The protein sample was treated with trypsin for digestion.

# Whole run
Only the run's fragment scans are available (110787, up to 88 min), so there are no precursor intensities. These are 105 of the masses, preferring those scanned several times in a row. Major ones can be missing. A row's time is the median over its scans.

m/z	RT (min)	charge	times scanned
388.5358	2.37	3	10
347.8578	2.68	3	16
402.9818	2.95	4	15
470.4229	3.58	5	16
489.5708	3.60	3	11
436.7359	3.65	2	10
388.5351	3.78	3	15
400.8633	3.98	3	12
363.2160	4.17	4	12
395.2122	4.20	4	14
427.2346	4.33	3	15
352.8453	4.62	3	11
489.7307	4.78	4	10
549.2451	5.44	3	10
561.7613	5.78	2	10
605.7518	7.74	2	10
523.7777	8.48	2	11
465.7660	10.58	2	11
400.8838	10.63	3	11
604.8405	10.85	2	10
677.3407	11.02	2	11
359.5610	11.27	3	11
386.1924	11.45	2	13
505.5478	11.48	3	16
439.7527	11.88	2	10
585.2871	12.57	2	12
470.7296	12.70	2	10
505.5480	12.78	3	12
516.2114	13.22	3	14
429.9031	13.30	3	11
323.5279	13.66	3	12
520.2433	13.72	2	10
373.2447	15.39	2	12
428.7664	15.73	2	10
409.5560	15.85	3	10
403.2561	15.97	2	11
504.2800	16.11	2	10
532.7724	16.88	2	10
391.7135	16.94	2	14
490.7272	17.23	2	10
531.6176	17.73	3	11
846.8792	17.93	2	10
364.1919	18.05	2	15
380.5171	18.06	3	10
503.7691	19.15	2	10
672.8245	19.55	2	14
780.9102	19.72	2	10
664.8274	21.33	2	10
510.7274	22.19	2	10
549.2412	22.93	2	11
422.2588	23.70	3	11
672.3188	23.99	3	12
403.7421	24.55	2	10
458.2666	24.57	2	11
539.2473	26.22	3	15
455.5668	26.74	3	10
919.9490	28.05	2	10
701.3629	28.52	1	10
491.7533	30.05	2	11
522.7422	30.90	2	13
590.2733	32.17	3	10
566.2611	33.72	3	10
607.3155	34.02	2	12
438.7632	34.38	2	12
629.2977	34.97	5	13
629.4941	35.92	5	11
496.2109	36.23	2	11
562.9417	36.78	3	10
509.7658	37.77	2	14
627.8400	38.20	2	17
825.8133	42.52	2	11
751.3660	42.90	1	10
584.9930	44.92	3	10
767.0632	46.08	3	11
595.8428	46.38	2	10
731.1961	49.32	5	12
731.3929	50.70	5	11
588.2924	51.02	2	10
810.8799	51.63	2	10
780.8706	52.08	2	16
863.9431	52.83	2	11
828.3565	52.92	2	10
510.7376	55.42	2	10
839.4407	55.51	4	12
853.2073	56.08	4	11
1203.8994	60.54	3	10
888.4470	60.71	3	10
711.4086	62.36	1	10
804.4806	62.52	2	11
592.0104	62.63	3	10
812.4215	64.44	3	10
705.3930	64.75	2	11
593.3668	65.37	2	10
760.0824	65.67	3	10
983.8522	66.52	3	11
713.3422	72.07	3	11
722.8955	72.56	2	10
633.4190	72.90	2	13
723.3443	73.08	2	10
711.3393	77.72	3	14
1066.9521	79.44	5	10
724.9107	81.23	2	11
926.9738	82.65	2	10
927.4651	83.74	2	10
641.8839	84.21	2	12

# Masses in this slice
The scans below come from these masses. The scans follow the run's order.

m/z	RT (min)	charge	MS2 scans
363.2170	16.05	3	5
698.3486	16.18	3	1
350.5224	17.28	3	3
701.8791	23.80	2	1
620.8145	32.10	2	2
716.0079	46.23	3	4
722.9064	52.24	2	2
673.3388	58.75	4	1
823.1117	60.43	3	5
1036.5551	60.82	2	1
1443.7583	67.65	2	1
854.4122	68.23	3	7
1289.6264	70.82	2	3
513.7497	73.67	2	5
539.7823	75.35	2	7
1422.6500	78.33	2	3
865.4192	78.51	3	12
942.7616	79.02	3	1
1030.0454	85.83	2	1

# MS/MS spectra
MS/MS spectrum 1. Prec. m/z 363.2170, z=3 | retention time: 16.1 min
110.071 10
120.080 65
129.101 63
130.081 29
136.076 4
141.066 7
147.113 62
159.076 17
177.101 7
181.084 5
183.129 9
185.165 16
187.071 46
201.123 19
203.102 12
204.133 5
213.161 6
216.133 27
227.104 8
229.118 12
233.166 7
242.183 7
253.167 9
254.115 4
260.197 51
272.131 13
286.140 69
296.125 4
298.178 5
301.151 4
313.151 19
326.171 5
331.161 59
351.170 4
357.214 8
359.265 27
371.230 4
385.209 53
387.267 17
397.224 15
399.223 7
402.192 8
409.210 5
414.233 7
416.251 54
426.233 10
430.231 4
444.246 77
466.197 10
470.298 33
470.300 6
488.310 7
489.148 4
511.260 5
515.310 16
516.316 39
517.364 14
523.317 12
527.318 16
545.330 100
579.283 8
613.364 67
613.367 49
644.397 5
Putative peptide: SKDIVGEVIK (prob. 0.99)
Annotated peaks: 129.101 = y1-H2O, 147.113 = y1, 216.133 = b2, 253.167 = y7+++, 260.197 = y2, 286.140 = internal VGE, 313.151 = b3-H2O, 331.161 = b3, 357.214 = parent-H2O+++, 359.265 = y3, 385.209 = internal DIVG, 399.223 = internal IVGE, 416.251 = a4, 426.233 = b4-H2O, 444.246 = b4, 470.298 = y4-H2O, 488.310 = y4, 527.318 = y5-H2O, 545.330 = y5, 644.397 = y6

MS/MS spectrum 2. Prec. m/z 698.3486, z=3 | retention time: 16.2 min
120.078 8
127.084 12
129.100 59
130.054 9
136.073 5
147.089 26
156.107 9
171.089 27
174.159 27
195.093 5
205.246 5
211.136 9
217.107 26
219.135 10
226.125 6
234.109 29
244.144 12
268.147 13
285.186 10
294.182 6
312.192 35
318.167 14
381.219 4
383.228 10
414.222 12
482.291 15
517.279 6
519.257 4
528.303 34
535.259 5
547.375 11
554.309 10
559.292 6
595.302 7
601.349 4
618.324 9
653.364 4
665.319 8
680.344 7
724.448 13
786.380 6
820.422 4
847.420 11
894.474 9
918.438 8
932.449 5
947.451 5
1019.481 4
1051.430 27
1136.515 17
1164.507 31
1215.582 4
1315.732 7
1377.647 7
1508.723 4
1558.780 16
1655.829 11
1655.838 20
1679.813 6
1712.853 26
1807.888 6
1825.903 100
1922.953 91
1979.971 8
Putative peptide: no reliable match

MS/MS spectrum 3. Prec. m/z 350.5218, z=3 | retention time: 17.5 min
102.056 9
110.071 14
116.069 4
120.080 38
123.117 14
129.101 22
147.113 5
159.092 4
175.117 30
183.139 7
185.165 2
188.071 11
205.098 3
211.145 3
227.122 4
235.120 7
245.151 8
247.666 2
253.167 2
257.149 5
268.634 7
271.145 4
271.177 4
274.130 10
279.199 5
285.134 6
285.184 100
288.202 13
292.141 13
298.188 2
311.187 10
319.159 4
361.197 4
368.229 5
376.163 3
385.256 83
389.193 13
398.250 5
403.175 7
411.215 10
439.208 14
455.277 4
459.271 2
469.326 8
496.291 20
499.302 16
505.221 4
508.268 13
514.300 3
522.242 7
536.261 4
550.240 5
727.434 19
Putative peptide: GPHFPEPLR (prob. 0.99)
Annotated peaks: 102.056 = imm. E, 110.071 = imm. H, 120.080 = imm. F, 175.117 = y1, 211.145 = internal PL, 235.120 = internal PH, 268.634 = b5++, 271.177 = y2-NH3, 274.130 = b3-H2O, 285.134 = internal HF, 288.202 = y2, 292.141 = b3, 368.229 = y3-NH3, 385.256 = y3, 411.215 = a4, 439.208 = b4, 496.291 = y4-H2O, 508.268 = a5, 514.300 = y4, 536.261 = b5

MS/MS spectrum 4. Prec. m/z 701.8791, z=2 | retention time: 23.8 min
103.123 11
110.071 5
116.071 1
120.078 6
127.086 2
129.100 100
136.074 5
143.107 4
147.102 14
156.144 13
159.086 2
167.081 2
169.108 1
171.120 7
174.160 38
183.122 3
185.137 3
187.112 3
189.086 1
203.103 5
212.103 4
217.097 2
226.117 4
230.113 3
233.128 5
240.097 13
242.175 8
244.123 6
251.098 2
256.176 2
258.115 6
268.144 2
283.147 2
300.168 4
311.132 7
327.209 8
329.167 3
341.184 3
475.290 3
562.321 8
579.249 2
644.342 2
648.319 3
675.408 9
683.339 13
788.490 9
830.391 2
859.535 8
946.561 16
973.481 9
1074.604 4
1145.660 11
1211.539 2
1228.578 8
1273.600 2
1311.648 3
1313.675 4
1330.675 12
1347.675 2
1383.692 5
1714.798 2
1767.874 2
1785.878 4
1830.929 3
Putative peptide: EQAQSALLSSQLK (prob. 0.99)
Annotated peaks: 230.113 = a2, 240.097 = b2-H2O, 311.132 = b3-H2O, 475.290 = y4, 562.321 = y5, 675.408 = y6, 788.490 = y7, 859.535 = y8, 946.561 = y9, 1145.660 = y11

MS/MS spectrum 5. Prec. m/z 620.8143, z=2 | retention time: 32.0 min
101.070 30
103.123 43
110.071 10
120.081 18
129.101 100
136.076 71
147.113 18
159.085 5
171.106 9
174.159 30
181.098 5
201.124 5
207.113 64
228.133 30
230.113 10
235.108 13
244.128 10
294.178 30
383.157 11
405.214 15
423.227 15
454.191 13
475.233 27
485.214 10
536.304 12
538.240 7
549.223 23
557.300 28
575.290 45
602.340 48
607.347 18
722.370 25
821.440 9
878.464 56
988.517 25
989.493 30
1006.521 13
Putative peptide: AYQGVDAIEFK (prob. 0.99)
Annotated peaks: 101.070 = imm. Q, 120.081 = imm. F, 129.101 = y1-H2O, 136.076 = imm. Y, 147.113 = y1, 207.113 = a2, 235.108 = b2, 294.178 = y2, 405.214 = y3-H2O, 423.227 = y3, 536.304 = y4, 607.347 = y5, 722.370 = y6, 821.440 = y7, 878.464 = y8, 988.517 = y9-H2O, 989.493 = y9-NH3, 1006.521 = y9

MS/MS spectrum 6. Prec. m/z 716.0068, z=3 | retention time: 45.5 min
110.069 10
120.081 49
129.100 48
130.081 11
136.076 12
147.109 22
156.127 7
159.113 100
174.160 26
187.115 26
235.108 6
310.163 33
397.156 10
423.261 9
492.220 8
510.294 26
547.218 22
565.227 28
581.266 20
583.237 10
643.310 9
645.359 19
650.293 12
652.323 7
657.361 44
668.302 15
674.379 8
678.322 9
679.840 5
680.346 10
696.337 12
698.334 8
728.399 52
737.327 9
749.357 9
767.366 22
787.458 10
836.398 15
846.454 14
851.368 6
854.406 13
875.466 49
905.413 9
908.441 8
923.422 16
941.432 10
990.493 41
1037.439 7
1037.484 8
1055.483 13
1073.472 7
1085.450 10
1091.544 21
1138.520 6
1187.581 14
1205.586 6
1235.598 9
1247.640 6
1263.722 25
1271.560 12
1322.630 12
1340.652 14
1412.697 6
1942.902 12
Putative peptide: SVDGHSLASSNTDFAFSLYK (prob. 0.99)
Annotated peaks: 110.069 = imm. H, 120.081 = imm. F, 136.076 = imm. Y, 159.113 = a2, 235.108 = internal FS, 423.261 = y3, 510.294 = y4, 657.361 = y5, 678.322 = b7-H2O, 696.337 = b7, 728.399 = y6, 749.357 = b8-H2O, 767.366 = b8, 836.398 = b9-H2O, 854.406 = b9, 875.466 = y7, 923.422 = b10-H2O, 941.432 = b10, 990.493 = y8, 1055.483 = b11, 1091.544 = y9, 1138.520 = b12-H2O, 1187.581 = y10-H2O, 1205.586 = y10, 1271.560 = b13, 1942.902 = y18-NH3

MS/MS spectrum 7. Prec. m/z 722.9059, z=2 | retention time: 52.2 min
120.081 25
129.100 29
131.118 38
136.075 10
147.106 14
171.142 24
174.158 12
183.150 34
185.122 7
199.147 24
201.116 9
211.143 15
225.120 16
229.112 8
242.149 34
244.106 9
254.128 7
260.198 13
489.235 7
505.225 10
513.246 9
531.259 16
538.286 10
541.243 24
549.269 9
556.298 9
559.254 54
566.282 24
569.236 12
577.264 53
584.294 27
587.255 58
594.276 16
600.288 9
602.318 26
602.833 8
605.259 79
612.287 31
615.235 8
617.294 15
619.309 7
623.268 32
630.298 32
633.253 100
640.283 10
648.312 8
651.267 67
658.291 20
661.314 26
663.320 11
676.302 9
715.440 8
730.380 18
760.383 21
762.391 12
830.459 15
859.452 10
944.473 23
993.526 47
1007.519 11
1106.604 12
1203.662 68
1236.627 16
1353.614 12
Putative peptide: LQPIYDQLVDIK (prob. 0.99)
Annotated peaks: 136.075 = imm. Y, 225.120 = b2-NH3, 242.149 = b2, 260.198 = y2, 715.440 = y6, 730.380 = b6, 830.459 = y7, 993.526 = y8, 1106.604 = y9, 1203.662 = y10

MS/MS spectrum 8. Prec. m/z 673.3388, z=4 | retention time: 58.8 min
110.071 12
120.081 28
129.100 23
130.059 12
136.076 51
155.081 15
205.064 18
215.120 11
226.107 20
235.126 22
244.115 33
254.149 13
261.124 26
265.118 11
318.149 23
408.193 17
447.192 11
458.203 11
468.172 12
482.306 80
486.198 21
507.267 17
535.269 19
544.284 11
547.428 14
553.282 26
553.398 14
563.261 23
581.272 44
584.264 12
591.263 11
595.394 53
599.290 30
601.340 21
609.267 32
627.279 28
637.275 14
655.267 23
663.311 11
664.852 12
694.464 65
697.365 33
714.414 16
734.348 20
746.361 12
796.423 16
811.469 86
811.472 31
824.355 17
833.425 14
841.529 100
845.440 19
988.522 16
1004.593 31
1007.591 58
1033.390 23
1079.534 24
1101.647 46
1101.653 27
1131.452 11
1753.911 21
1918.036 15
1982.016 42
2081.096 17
Putative peptide: M[+15.9949]GLEYVDLYLM[+15.9949]HWPVPLKDNPK (prob. 0.98)
Annotated peaks: 110.071 = imm. H, 136.076 = imm. Y, 205.064 = b2, 254.149 = b3-CH4SO, 318.149 = b3, 447.192 = b4, 584.264 = internal LM[+15.9949]HW, 714.414 = y6, 811.469 = y7, 824.355 = b7, 1007.591 = y9, 1753.911 = y14, 1918.036 = y16-CH4SO, 1982.016 = y16, 2081.096 = y17

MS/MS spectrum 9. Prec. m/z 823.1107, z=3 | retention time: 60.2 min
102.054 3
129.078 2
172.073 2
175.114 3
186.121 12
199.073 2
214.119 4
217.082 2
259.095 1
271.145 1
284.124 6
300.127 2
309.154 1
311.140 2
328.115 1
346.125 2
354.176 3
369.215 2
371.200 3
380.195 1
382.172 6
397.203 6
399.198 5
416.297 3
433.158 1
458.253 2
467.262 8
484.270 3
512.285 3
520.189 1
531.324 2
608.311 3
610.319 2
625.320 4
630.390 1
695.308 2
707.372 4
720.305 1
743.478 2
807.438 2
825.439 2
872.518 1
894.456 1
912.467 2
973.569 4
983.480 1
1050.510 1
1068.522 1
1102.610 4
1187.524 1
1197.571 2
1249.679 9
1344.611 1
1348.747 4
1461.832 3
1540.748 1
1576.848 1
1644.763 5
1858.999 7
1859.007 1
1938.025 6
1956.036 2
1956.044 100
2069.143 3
Putative peptide: GAGNVIPPNADLVFETELVDIKR (prob. 0.99)
Annotated peaks: 102.054 = imm. E, 172.073 = internal GN, 214.119 = internal NV, 300.127 = b4, 309.154 = internal PPN, 380.195 = internal PPNA, 382.172 = b5-NH3, 399.198 = b5, 416.297 = y3, 512.285 = b6, 531.324 = y4, 610.319 = internal PNADLV, 630.390 = y5, 743.478 = y6, 872.518 = y7, 973.569 = y8, 1102.610 = y9, 1249.679 = y10, 1348.747 = y11, 1461.832 = y12, 1576.848 = y13, 1858.999 = y16, 1938.025 = y17-H2O, 1956.044 = y17, 2069.143 = y18

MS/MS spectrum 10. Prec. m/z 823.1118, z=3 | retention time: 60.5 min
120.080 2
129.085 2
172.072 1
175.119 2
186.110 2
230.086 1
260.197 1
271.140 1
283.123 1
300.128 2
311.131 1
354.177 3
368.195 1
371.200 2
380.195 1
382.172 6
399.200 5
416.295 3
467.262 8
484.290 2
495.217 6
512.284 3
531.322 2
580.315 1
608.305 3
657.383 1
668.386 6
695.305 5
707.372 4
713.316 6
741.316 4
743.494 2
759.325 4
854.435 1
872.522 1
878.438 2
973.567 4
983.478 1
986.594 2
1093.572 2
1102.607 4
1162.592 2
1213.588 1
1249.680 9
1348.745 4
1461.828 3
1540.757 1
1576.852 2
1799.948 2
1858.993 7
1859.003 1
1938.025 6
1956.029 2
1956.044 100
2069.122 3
The same precursor as scan 9 and at about the same time. Shared peaks include scan 9's y9, y10, y11, y12, y13, y16, y17 and y18.
Putative peptide: GAGNVIPPNADLVFETELVDIKR (prob. 0.99)
Annotated peaks: 120.080 = imm. F, 172.072 = internal GN, 175.119 = y1, 271.140 = internal GNV, 300.128 = b4, 380.195 = internal PPNA, 382.172 = b5-NH3, 399.200 = b5, 416.295 = y3, 484.290 = a6, 495.217 = internal PPNAD, 512.284 = b6, 531.322 = y4, 608.305 = internal PPNADL, 872.522 = y7, 973.567 = y8, 1102.607 = y9, 1249.680 = y10, 1348.745 = y11, 1461.828 = y12, 1576.852 = y13, 1858.993 = y16, 1938.025 = y17-H2O, 1956.044 = y17, 2069.122 = y18

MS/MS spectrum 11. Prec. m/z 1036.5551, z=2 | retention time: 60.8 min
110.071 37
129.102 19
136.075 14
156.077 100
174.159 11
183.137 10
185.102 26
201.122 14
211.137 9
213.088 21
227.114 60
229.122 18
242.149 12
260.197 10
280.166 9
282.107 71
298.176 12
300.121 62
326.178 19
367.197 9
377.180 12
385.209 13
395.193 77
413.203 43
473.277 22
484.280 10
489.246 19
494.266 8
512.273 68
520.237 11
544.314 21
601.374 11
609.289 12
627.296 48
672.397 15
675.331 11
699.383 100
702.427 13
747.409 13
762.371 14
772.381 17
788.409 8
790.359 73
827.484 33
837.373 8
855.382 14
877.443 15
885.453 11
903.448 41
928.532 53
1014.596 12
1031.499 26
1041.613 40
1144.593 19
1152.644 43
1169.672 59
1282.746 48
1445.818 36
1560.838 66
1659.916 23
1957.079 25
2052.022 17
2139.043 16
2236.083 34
Putative peptide: DPSLVDYIQITKPIYVAH (prob. 0.99)
Annotated peaks: 110.071 = imm. H, 136.075 = imm. Y, 156.077 = y1, 201.122 = internal SL, 213.088 = b2, 227.114 = y2, 242.149 = internal IQ, 280.166 = internal PSL-H2O, 282.107 = b3-H2O, 298.176 = internal PSL, 300.121 = b3, 326.178 = y3, 385.209 = a4, 395.193 = b4-H2O, 413.203 = b4, 473.277 = internal PIYV, 484.280 = a5, 489.246 = y4, 494.266 = b5-H2O, 512.273 = b5, 544.314 = internal PIYVA, 609.289 = b6-H2O, 627.296 = b6, 699.383 = y6, 762.371 = a7, 790.359 = b7, 827.484 = y7, 903.448 = b8, 928.532 = y8, 1031.499 = b9, 1041.613 = y9, 1144.593 = b10, 1152.644 = y10-NH3, 1169.672 = y10, 1282.746 = y11, 1445.818 = y12, 1560.838 = y13, 1659.916 = y14, 1957.079 = y17

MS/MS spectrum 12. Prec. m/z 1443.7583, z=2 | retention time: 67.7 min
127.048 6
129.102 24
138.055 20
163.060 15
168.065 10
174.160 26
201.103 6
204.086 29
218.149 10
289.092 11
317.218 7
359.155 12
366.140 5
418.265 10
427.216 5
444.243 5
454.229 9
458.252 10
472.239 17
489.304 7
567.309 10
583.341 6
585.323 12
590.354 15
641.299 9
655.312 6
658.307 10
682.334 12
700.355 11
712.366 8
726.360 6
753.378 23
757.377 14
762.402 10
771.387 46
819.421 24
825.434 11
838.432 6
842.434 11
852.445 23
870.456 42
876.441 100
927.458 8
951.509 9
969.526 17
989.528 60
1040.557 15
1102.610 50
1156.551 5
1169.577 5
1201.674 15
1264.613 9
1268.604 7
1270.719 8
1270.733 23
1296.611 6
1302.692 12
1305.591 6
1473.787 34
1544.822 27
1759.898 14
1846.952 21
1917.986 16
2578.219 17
Putative peptide: GTEALLDAVVASSQAGNTVIIGGGDTATVAK (prob. 0.99)
Annotated peaks: 129.102 = y1-H2O, 218.149 = y2, 317.218 = y3, 359.155 = b4, 418.265 = y4, 444.243 = a5, 454.229 = b5-H2O, 472.239 = b5, 489.304 = y5, 567.309 = b6-H2O, 585.323 = b6, 590.354 = y6, 682.334 = b7-H2O, 700.355 = b7, 753.378 = b8-H2O, 762.402 = y8, 771.387 = b8, 819.421 = y9, 852.445 = b9-H2O, 870.456 = b9, 876.441 = y10, 951.509 = b10-H2O, 969.526 = b10, 989.528 = y11, 1040.557 = b11, 1102.610 = y12, 1201.674 = y13, 1473.787 = y16, 1544.822 = y17, 1759.898 = y19, 1846.952 = y20, 1917.986 = y21

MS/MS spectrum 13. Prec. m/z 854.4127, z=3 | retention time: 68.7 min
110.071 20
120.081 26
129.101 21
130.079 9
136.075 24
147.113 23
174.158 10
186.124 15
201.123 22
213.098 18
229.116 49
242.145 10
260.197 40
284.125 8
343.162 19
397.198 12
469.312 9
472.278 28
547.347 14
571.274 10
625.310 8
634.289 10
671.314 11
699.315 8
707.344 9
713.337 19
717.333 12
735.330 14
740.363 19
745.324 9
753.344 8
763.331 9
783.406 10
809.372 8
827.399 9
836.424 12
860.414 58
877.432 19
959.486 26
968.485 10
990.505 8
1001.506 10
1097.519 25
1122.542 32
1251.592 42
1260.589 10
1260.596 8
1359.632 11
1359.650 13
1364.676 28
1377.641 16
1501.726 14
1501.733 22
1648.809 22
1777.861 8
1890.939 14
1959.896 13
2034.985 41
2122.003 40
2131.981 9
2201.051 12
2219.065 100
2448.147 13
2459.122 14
Putative peptide: LDNPSGSLEFHLEYVFN[-17.0265]GSPDIK (prob. 0.70); alternatively something else (prob. 0.30)
Annotated peaks: 110.071 = imm. H, 120.081 = imm. F, 129.101 = y1-H2O, 136.075 = imm. Y, 147.113 = y1, 201.123 = a2, 229.116 = b2, 260.197 = y2, 343.162 = b3, 472.278 = y4, 571.274 = internal PSGSLE, 713.337 = y7, 740.363 = y20+++, 860.414 = y8, 959.486 = y9, 1122.542 = y10, 1251.592 = y11, 1364.676 = y12, 1501.733 = y13, 1648.809 = y14, 1777.861 = y15, 1890.939 = y16, 2034.985 = y18, 2122.003 = y19, 2201.051 = y20-H2O, 2219.065 = y20, 2448.147 = y22

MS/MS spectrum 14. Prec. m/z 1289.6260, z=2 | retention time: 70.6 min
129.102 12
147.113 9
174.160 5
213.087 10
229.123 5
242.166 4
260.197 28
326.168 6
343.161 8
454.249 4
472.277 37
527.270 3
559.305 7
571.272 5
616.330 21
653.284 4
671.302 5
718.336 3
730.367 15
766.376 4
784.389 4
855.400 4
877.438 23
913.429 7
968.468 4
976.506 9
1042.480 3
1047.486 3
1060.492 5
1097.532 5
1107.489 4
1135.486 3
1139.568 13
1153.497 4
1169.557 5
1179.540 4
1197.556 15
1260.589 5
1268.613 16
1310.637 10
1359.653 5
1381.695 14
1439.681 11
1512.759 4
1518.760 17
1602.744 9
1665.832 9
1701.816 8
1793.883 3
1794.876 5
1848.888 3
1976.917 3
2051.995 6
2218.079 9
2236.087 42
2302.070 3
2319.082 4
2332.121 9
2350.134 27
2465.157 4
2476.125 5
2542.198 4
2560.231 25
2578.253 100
Putative peptide: LDNPSGSLEFHLEYVFNGSPDIK (prob. 0.99)
Annotated peaks: 129.102 = y1-H2O, 147.113 = y1, 213.087 = internal PD, 229.123 = b2, 260.197 = y2, 326.168 = internal PDI, 343.161 = b3, 472.277 = y4, 559.305 = y5, 571.272 = internal PSGSLE, 616.330 = y6, 653.284 = b7-H2O, 671.302 = b7, 730.367 = y7, 766.376 = b8-H2O, 784.389 = b8, 877.438 = y8, 913.429 = b9, 976.506 = y9, 1042.480 = b10-H2O, 1060.492 = b10, 1139.568 = y10, 1169.557 = a11, 1179.540 = b11-H2O, 1197.556 = b11, 1268.613 = y11, 1310.637 = b12, 1381.695 = y12, 1439.681 = b13, 1518.760 = y13, 1602.744 = b14, 1665.832 = y14, 1701.816 = b15, 1794.876 = y15, 1848.888 = b16, 2051.995 = y18, 2218.079 = y20-H2O, 2236.087 = y20, 2319.082 = b21, 2332.121 = y21-H2O, 2350.134 = y21, 2465.157 = y22, 2578.253 = parent

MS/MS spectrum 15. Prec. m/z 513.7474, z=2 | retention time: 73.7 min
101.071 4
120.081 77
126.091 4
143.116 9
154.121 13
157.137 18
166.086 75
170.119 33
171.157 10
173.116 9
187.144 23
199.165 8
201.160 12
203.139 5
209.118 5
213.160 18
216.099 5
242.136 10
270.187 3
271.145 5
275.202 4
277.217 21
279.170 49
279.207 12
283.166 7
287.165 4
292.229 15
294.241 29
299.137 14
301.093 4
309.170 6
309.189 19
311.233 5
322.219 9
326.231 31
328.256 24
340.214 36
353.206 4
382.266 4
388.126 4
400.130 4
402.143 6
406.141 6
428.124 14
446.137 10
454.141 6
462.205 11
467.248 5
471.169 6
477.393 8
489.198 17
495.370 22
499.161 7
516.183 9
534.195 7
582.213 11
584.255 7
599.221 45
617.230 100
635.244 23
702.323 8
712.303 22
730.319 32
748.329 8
Putative peptide: QSCGSATILF (prob. 0.98)
Annotated peaks: 101.071 = a1, 120.081 = imm. F, 166.086 = y1, 216.099 = b2, 279.170 = y2, 301.093 = b3-H2O, 446.137 = b5-NH3, 516.183 = b6-H2O, 534.195 = b6, 617.230 = b7-H2O, 635.244 = b7, 730.319 = b8-H2O, 748.329 = b8

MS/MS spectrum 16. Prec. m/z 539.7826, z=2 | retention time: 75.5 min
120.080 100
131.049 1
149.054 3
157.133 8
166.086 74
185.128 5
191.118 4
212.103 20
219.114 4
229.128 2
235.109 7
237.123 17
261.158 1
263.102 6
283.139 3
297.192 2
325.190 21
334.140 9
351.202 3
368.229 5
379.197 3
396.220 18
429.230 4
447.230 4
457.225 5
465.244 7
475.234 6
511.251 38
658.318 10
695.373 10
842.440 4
Putative peptide: IAPNLADFAF (prob. 0.99)
Annotated peaks: 120.080 = imm. F, 157.133 = a2, 166.086 = y1, 185.128 = b2, 212.103 = internal PN, 219.114 = y2-H2O, 235.109 = internal DF-CO, 237.123 = y2, 263.102 = internal DF, 283.139 = internal APN, 334.140 = internal ADF, 368.229 = a4, 379.197 = b4-NH3, 396.220 = b4, 511.251 = internal PNLAD, 658.318 = internal PNLADF, 695.373 = b7, 842.440 = b8

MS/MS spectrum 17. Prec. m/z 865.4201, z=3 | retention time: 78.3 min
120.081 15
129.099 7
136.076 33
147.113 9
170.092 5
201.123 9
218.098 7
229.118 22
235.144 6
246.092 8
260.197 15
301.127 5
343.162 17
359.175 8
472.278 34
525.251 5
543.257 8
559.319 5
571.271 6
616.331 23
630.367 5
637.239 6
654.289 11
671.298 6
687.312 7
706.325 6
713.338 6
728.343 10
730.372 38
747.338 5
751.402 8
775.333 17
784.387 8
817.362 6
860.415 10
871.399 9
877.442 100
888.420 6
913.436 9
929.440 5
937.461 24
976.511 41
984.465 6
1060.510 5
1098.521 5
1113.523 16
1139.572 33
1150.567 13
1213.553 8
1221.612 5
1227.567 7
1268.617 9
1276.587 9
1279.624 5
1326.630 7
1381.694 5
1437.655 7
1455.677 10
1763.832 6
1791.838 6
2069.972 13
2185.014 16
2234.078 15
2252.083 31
Relative to scan 14, this peptide measures about 16.00 Da heavier. Shared peaks include that scan's y5, y6, y7, y8, y9, y10, y11 and y12. Shifted by that mass: scan 14's b11 to 1213.553, b12 to 1326.630, b13 to 1455.677, y20 to 2252.083.
Putative peptide: LDNPSGSLEFH[+15.9949]LEYVFNGSPDIK (prob. 0.75); alternatively LDNP[+15.9949]SGSLEFHLEYVFNGSPDIK (prob. 0.15)
The site of the modification is ambiguous.
Annotated peaks under the best match: 120.081 = imm. F, 136.076 = imm. Y, 147.113 = y1, 201.123 = a2, 229.118 = b2, 260.197 = y2, 301.127 = internal FH[+15.9949], 343.162 = b3, 472.278 = y4, 543.257 = internal LEFH[+15.9949], 559.319 = y5, 571.271 = internal PSGSLE, 616.331 = y6, 671.298 = b7, 713.338 = y7-NH3, 728.343 = b13++, 730.372 = y7, 784.387 = b8, 860.415 = y8-NH3, 877.442 = y8, 913.436 = b9, 976.511 = y9, 1060.510 = b10, 1139.572 = y10, 1213.553 = b11, 1268.617 = y11, 1326.630 = b12, 1381.694 = y12, 1437.655 = b13-H2O, 1455.677 = b13, 2234.078 = y20-H2O, 2252.083 = y20

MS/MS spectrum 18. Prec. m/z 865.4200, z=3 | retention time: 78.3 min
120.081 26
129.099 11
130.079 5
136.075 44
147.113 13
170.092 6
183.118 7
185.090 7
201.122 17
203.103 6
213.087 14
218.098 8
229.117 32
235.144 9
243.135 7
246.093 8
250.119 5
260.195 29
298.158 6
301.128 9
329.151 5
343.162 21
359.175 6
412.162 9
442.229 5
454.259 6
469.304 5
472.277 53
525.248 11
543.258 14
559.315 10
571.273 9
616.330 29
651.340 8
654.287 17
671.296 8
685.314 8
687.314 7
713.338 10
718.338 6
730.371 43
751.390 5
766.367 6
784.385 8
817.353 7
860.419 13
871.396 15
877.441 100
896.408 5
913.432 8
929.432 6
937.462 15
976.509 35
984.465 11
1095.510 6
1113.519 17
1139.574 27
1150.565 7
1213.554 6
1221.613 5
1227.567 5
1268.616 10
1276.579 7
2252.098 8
Relative to scan 14, the neutral mass is about 16.00 Da heavier. Shared peaks include scan 14's y4, y5, y6, y7, y8, y9, y10 and y11. Moved by the same mass: scan 14's b11 to 1213.554, y20 to 2252.098.
Putative peptide: LDNPSGSLEFH[+15.9949]LEYVFNGSPDIK (prob. 0.65); alternatively LDNP[+15.9949]SGSLEFHLEYVFNGSPDIK (prob. 0.05); alternatively something else (prob. 0.30)
The site of the modification is ambiguous.
Annotated peaks under the best match: 120.081 = imm. F, 136.075 = imm. Y, 147.113 = y1, 185.090 = internal PS, 201.122 = a2, 213.087 = internal PD, 229.117 = b2, 243.135 = internal LE, 260.195 = y2, 301.128 = internal FH[+15.9949], 343.162 = b3, 442.229 = internal PSGSL, 454.259 = y4-H2O, 472.277 = y4, 543.258 = internal LEFH[+15.9949], 559.315 = y5, 571.273 = internal PSGSLE, 616.330 = y6, 671.296 = b7, 713.338 = y7-NH3, 730.371 = y7, 766.367 = b8-H2O, 784.385 = b8, 860.419 = y8-NH3, 877.441 = y8, 896.408 = b9-NH3, 913.432 = b9, 976.509 = y9, 1139.574 = y10, 1213.554 = b11, 1268.616 = y11, 2252.098 = y20

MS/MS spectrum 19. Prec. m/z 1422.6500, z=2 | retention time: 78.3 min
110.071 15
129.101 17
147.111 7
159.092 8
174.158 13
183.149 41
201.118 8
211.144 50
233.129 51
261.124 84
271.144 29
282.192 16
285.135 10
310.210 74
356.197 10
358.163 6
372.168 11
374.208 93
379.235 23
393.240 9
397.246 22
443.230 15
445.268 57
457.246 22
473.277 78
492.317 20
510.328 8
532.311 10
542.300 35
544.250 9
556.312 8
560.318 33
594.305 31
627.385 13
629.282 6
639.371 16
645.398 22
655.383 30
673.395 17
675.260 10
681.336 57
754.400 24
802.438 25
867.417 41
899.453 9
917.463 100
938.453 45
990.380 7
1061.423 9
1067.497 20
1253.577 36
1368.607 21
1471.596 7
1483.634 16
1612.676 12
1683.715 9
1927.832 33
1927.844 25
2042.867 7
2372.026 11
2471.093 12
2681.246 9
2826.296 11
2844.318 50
Putative peptide: YPIVSIEDPFAEDDWEAWSHFYK (prob. 0.99)
Annotated peaks: 110.071 = imm. H, 129.101 = y1-H2O, 147.111 = y1, 159.092 = imm. W, 183.149 = internal PI-CO, 211.144 = internal PI, 233.129 = a2, 261.124 = b2, 285.135 = internal HF, 356.197 = b3-H2O, 358.163 = internal IED, 372.168 = internal SHF, 374.208 = b3, 397.246 = internal PIVS, 457.246 = y3, 473.277 = b4, 510.328 = internal PIVSI, 542.300 = b5-H2O, 594.305 = y4, 639.371 = internal PIVSIE, 645.398 = a6, 655.383 = b6-H2O, 673.395 = b6, 675.260 = internal PFAEDD, 681.336 = y5, 802.438 = b7, 867.417 = y6, 899.453 = b8-H2O, 917.463 = b8, 938.453 = y7, 1067.497 = y8, 1253.577 = y9, 1368.607 = y10, 1483.634 = y11, 1612.676 = y12, 1683.715 = y13, 1927.832 = y15, 2042.867 = y16, 2372.026 = y19, 2471.093 = y20, 2681.246 = y22

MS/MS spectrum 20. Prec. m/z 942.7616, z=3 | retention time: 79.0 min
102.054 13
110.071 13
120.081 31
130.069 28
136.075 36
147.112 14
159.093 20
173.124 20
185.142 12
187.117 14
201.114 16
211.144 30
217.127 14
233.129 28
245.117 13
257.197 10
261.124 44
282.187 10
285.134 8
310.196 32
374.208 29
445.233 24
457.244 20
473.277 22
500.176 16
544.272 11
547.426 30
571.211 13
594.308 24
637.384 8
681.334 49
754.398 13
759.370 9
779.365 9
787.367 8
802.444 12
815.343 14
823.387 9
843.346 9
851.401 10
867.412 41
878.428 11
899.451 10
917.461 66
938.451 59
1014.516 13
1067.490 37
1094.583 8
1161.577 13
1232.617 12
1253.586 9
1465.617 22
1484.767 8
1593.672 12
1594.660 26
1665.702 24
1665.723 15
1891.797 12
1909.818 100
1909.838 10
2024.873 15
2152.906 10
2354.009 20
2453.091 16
Putative peptide: YPIVSIEDPFAED[-18.0106]DWEAWSHFYK (prob. 0.45); alternatively YPIVSIEDPFAEDD[-18.0106]WEAWSHFYK (prob. 0.45)
The site of the modification is ambiguous.
Annotated peaks under the best match: 102.054 = imm. E, 110.071 = imm. H, 120.081 = imm. F, 136.075 = imm. Y, 147.112 = y1, 159.093 = imm. W, 211.144 = internal PI, 233.129 = a2, 261.124 = b2, 285.134 = internal HF, 374.208 = b3, 457.244 = y3, 473.277 = b4, 594.308 = y4, 681.334 = y5, 802.444 = b7, 867.412 = y6, 899.451 = b8-H2O, 917.461 = b8, 938.451 = y7, 1014.516 = b9, 1067.490 = y8, 1161.577 = b10, 1232.617 = b11, 1253.586 = y9, 1465.617 = y11, 1594.660 = y12, 1665.702 = y13, 1891.797 = y15-H2O, 1909.818 = y15, 2024.873 = y16, 2354.009 = y19, 2453.091 = y20

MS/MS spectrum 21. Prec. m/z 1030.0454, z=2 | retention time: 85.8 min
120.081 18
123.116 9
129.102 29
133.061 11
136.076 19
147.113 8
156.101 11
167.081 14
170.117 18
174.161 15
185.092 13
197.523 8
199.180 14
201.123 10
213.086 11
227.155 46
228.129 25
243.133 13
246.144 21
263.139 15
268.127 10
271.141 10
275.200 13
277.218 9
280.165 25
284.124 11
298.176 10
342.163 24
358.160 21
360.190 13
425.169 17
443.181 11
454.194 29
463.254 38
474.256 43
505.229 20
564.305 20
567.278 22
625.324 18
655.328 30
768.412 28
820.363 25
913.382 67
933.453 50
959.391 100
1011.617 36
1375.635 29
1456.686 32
Putative peptide: IEDFLSDLPEDTVLLLLN (prob. 0.90)
Annotated peaks: 120.081 = imm. F, 133.061 = y1, 243.133 = b2, 246.144 = y2, 358.160 = b3, 505.229 = b4, 655.328 = internal PEDTVL, 820.363 = b7, 933.453 = b8, 1375.635 = b12, 1456.686 = b13-H2O

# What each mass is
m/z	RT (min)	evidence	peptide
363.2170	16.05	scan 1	SKDIVGEVIK
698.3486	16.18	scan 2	unknown
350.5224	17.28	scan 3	GPHFPEPLR
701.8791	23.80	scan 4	EQAQSALLSSQLK
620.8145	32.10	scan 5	AYQGVDAIEFK
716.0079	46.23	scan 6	SVDGHSLASSNTDFAFSLYK
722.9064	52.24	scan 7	LQPIYDQLVDIK
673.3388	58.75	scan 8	M[+15.9949]GLEYVDLYLM[+15.9949]HWPVPLKDNPK
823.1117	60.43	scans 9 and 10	GAGNVIPPNADLVFETELVDIKR
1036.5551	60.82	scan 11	DPSLVDYIQITKPIYVAH
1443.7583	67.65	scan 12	GTEALLDAVVASSQAGNTVIIGGGDTATVAK
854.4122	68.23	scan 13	LDNPSGSLEFHLEYVFN[-17.0265]GSPDIK (uncertain)
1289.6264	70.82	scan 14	LDNPSGSLEFHLEYVFNGSPDIK
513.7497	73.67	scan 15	QSCGSATILF
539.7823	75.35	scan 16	IAPNLADFAF
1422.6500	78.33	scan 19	YPIVSIEDPFAEDDWEAWSHFYK
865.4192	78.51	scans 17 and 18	LDNPSGSLEFH[+15.9949]LEYVFNGSPDIK (site uncertain)
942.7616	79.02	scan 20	YPIVSIEDPFAED[-18.0106]DWEAWSHFYK (site uncertain)
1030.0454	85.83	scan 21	IEDFLSDLPEDTVLLLLN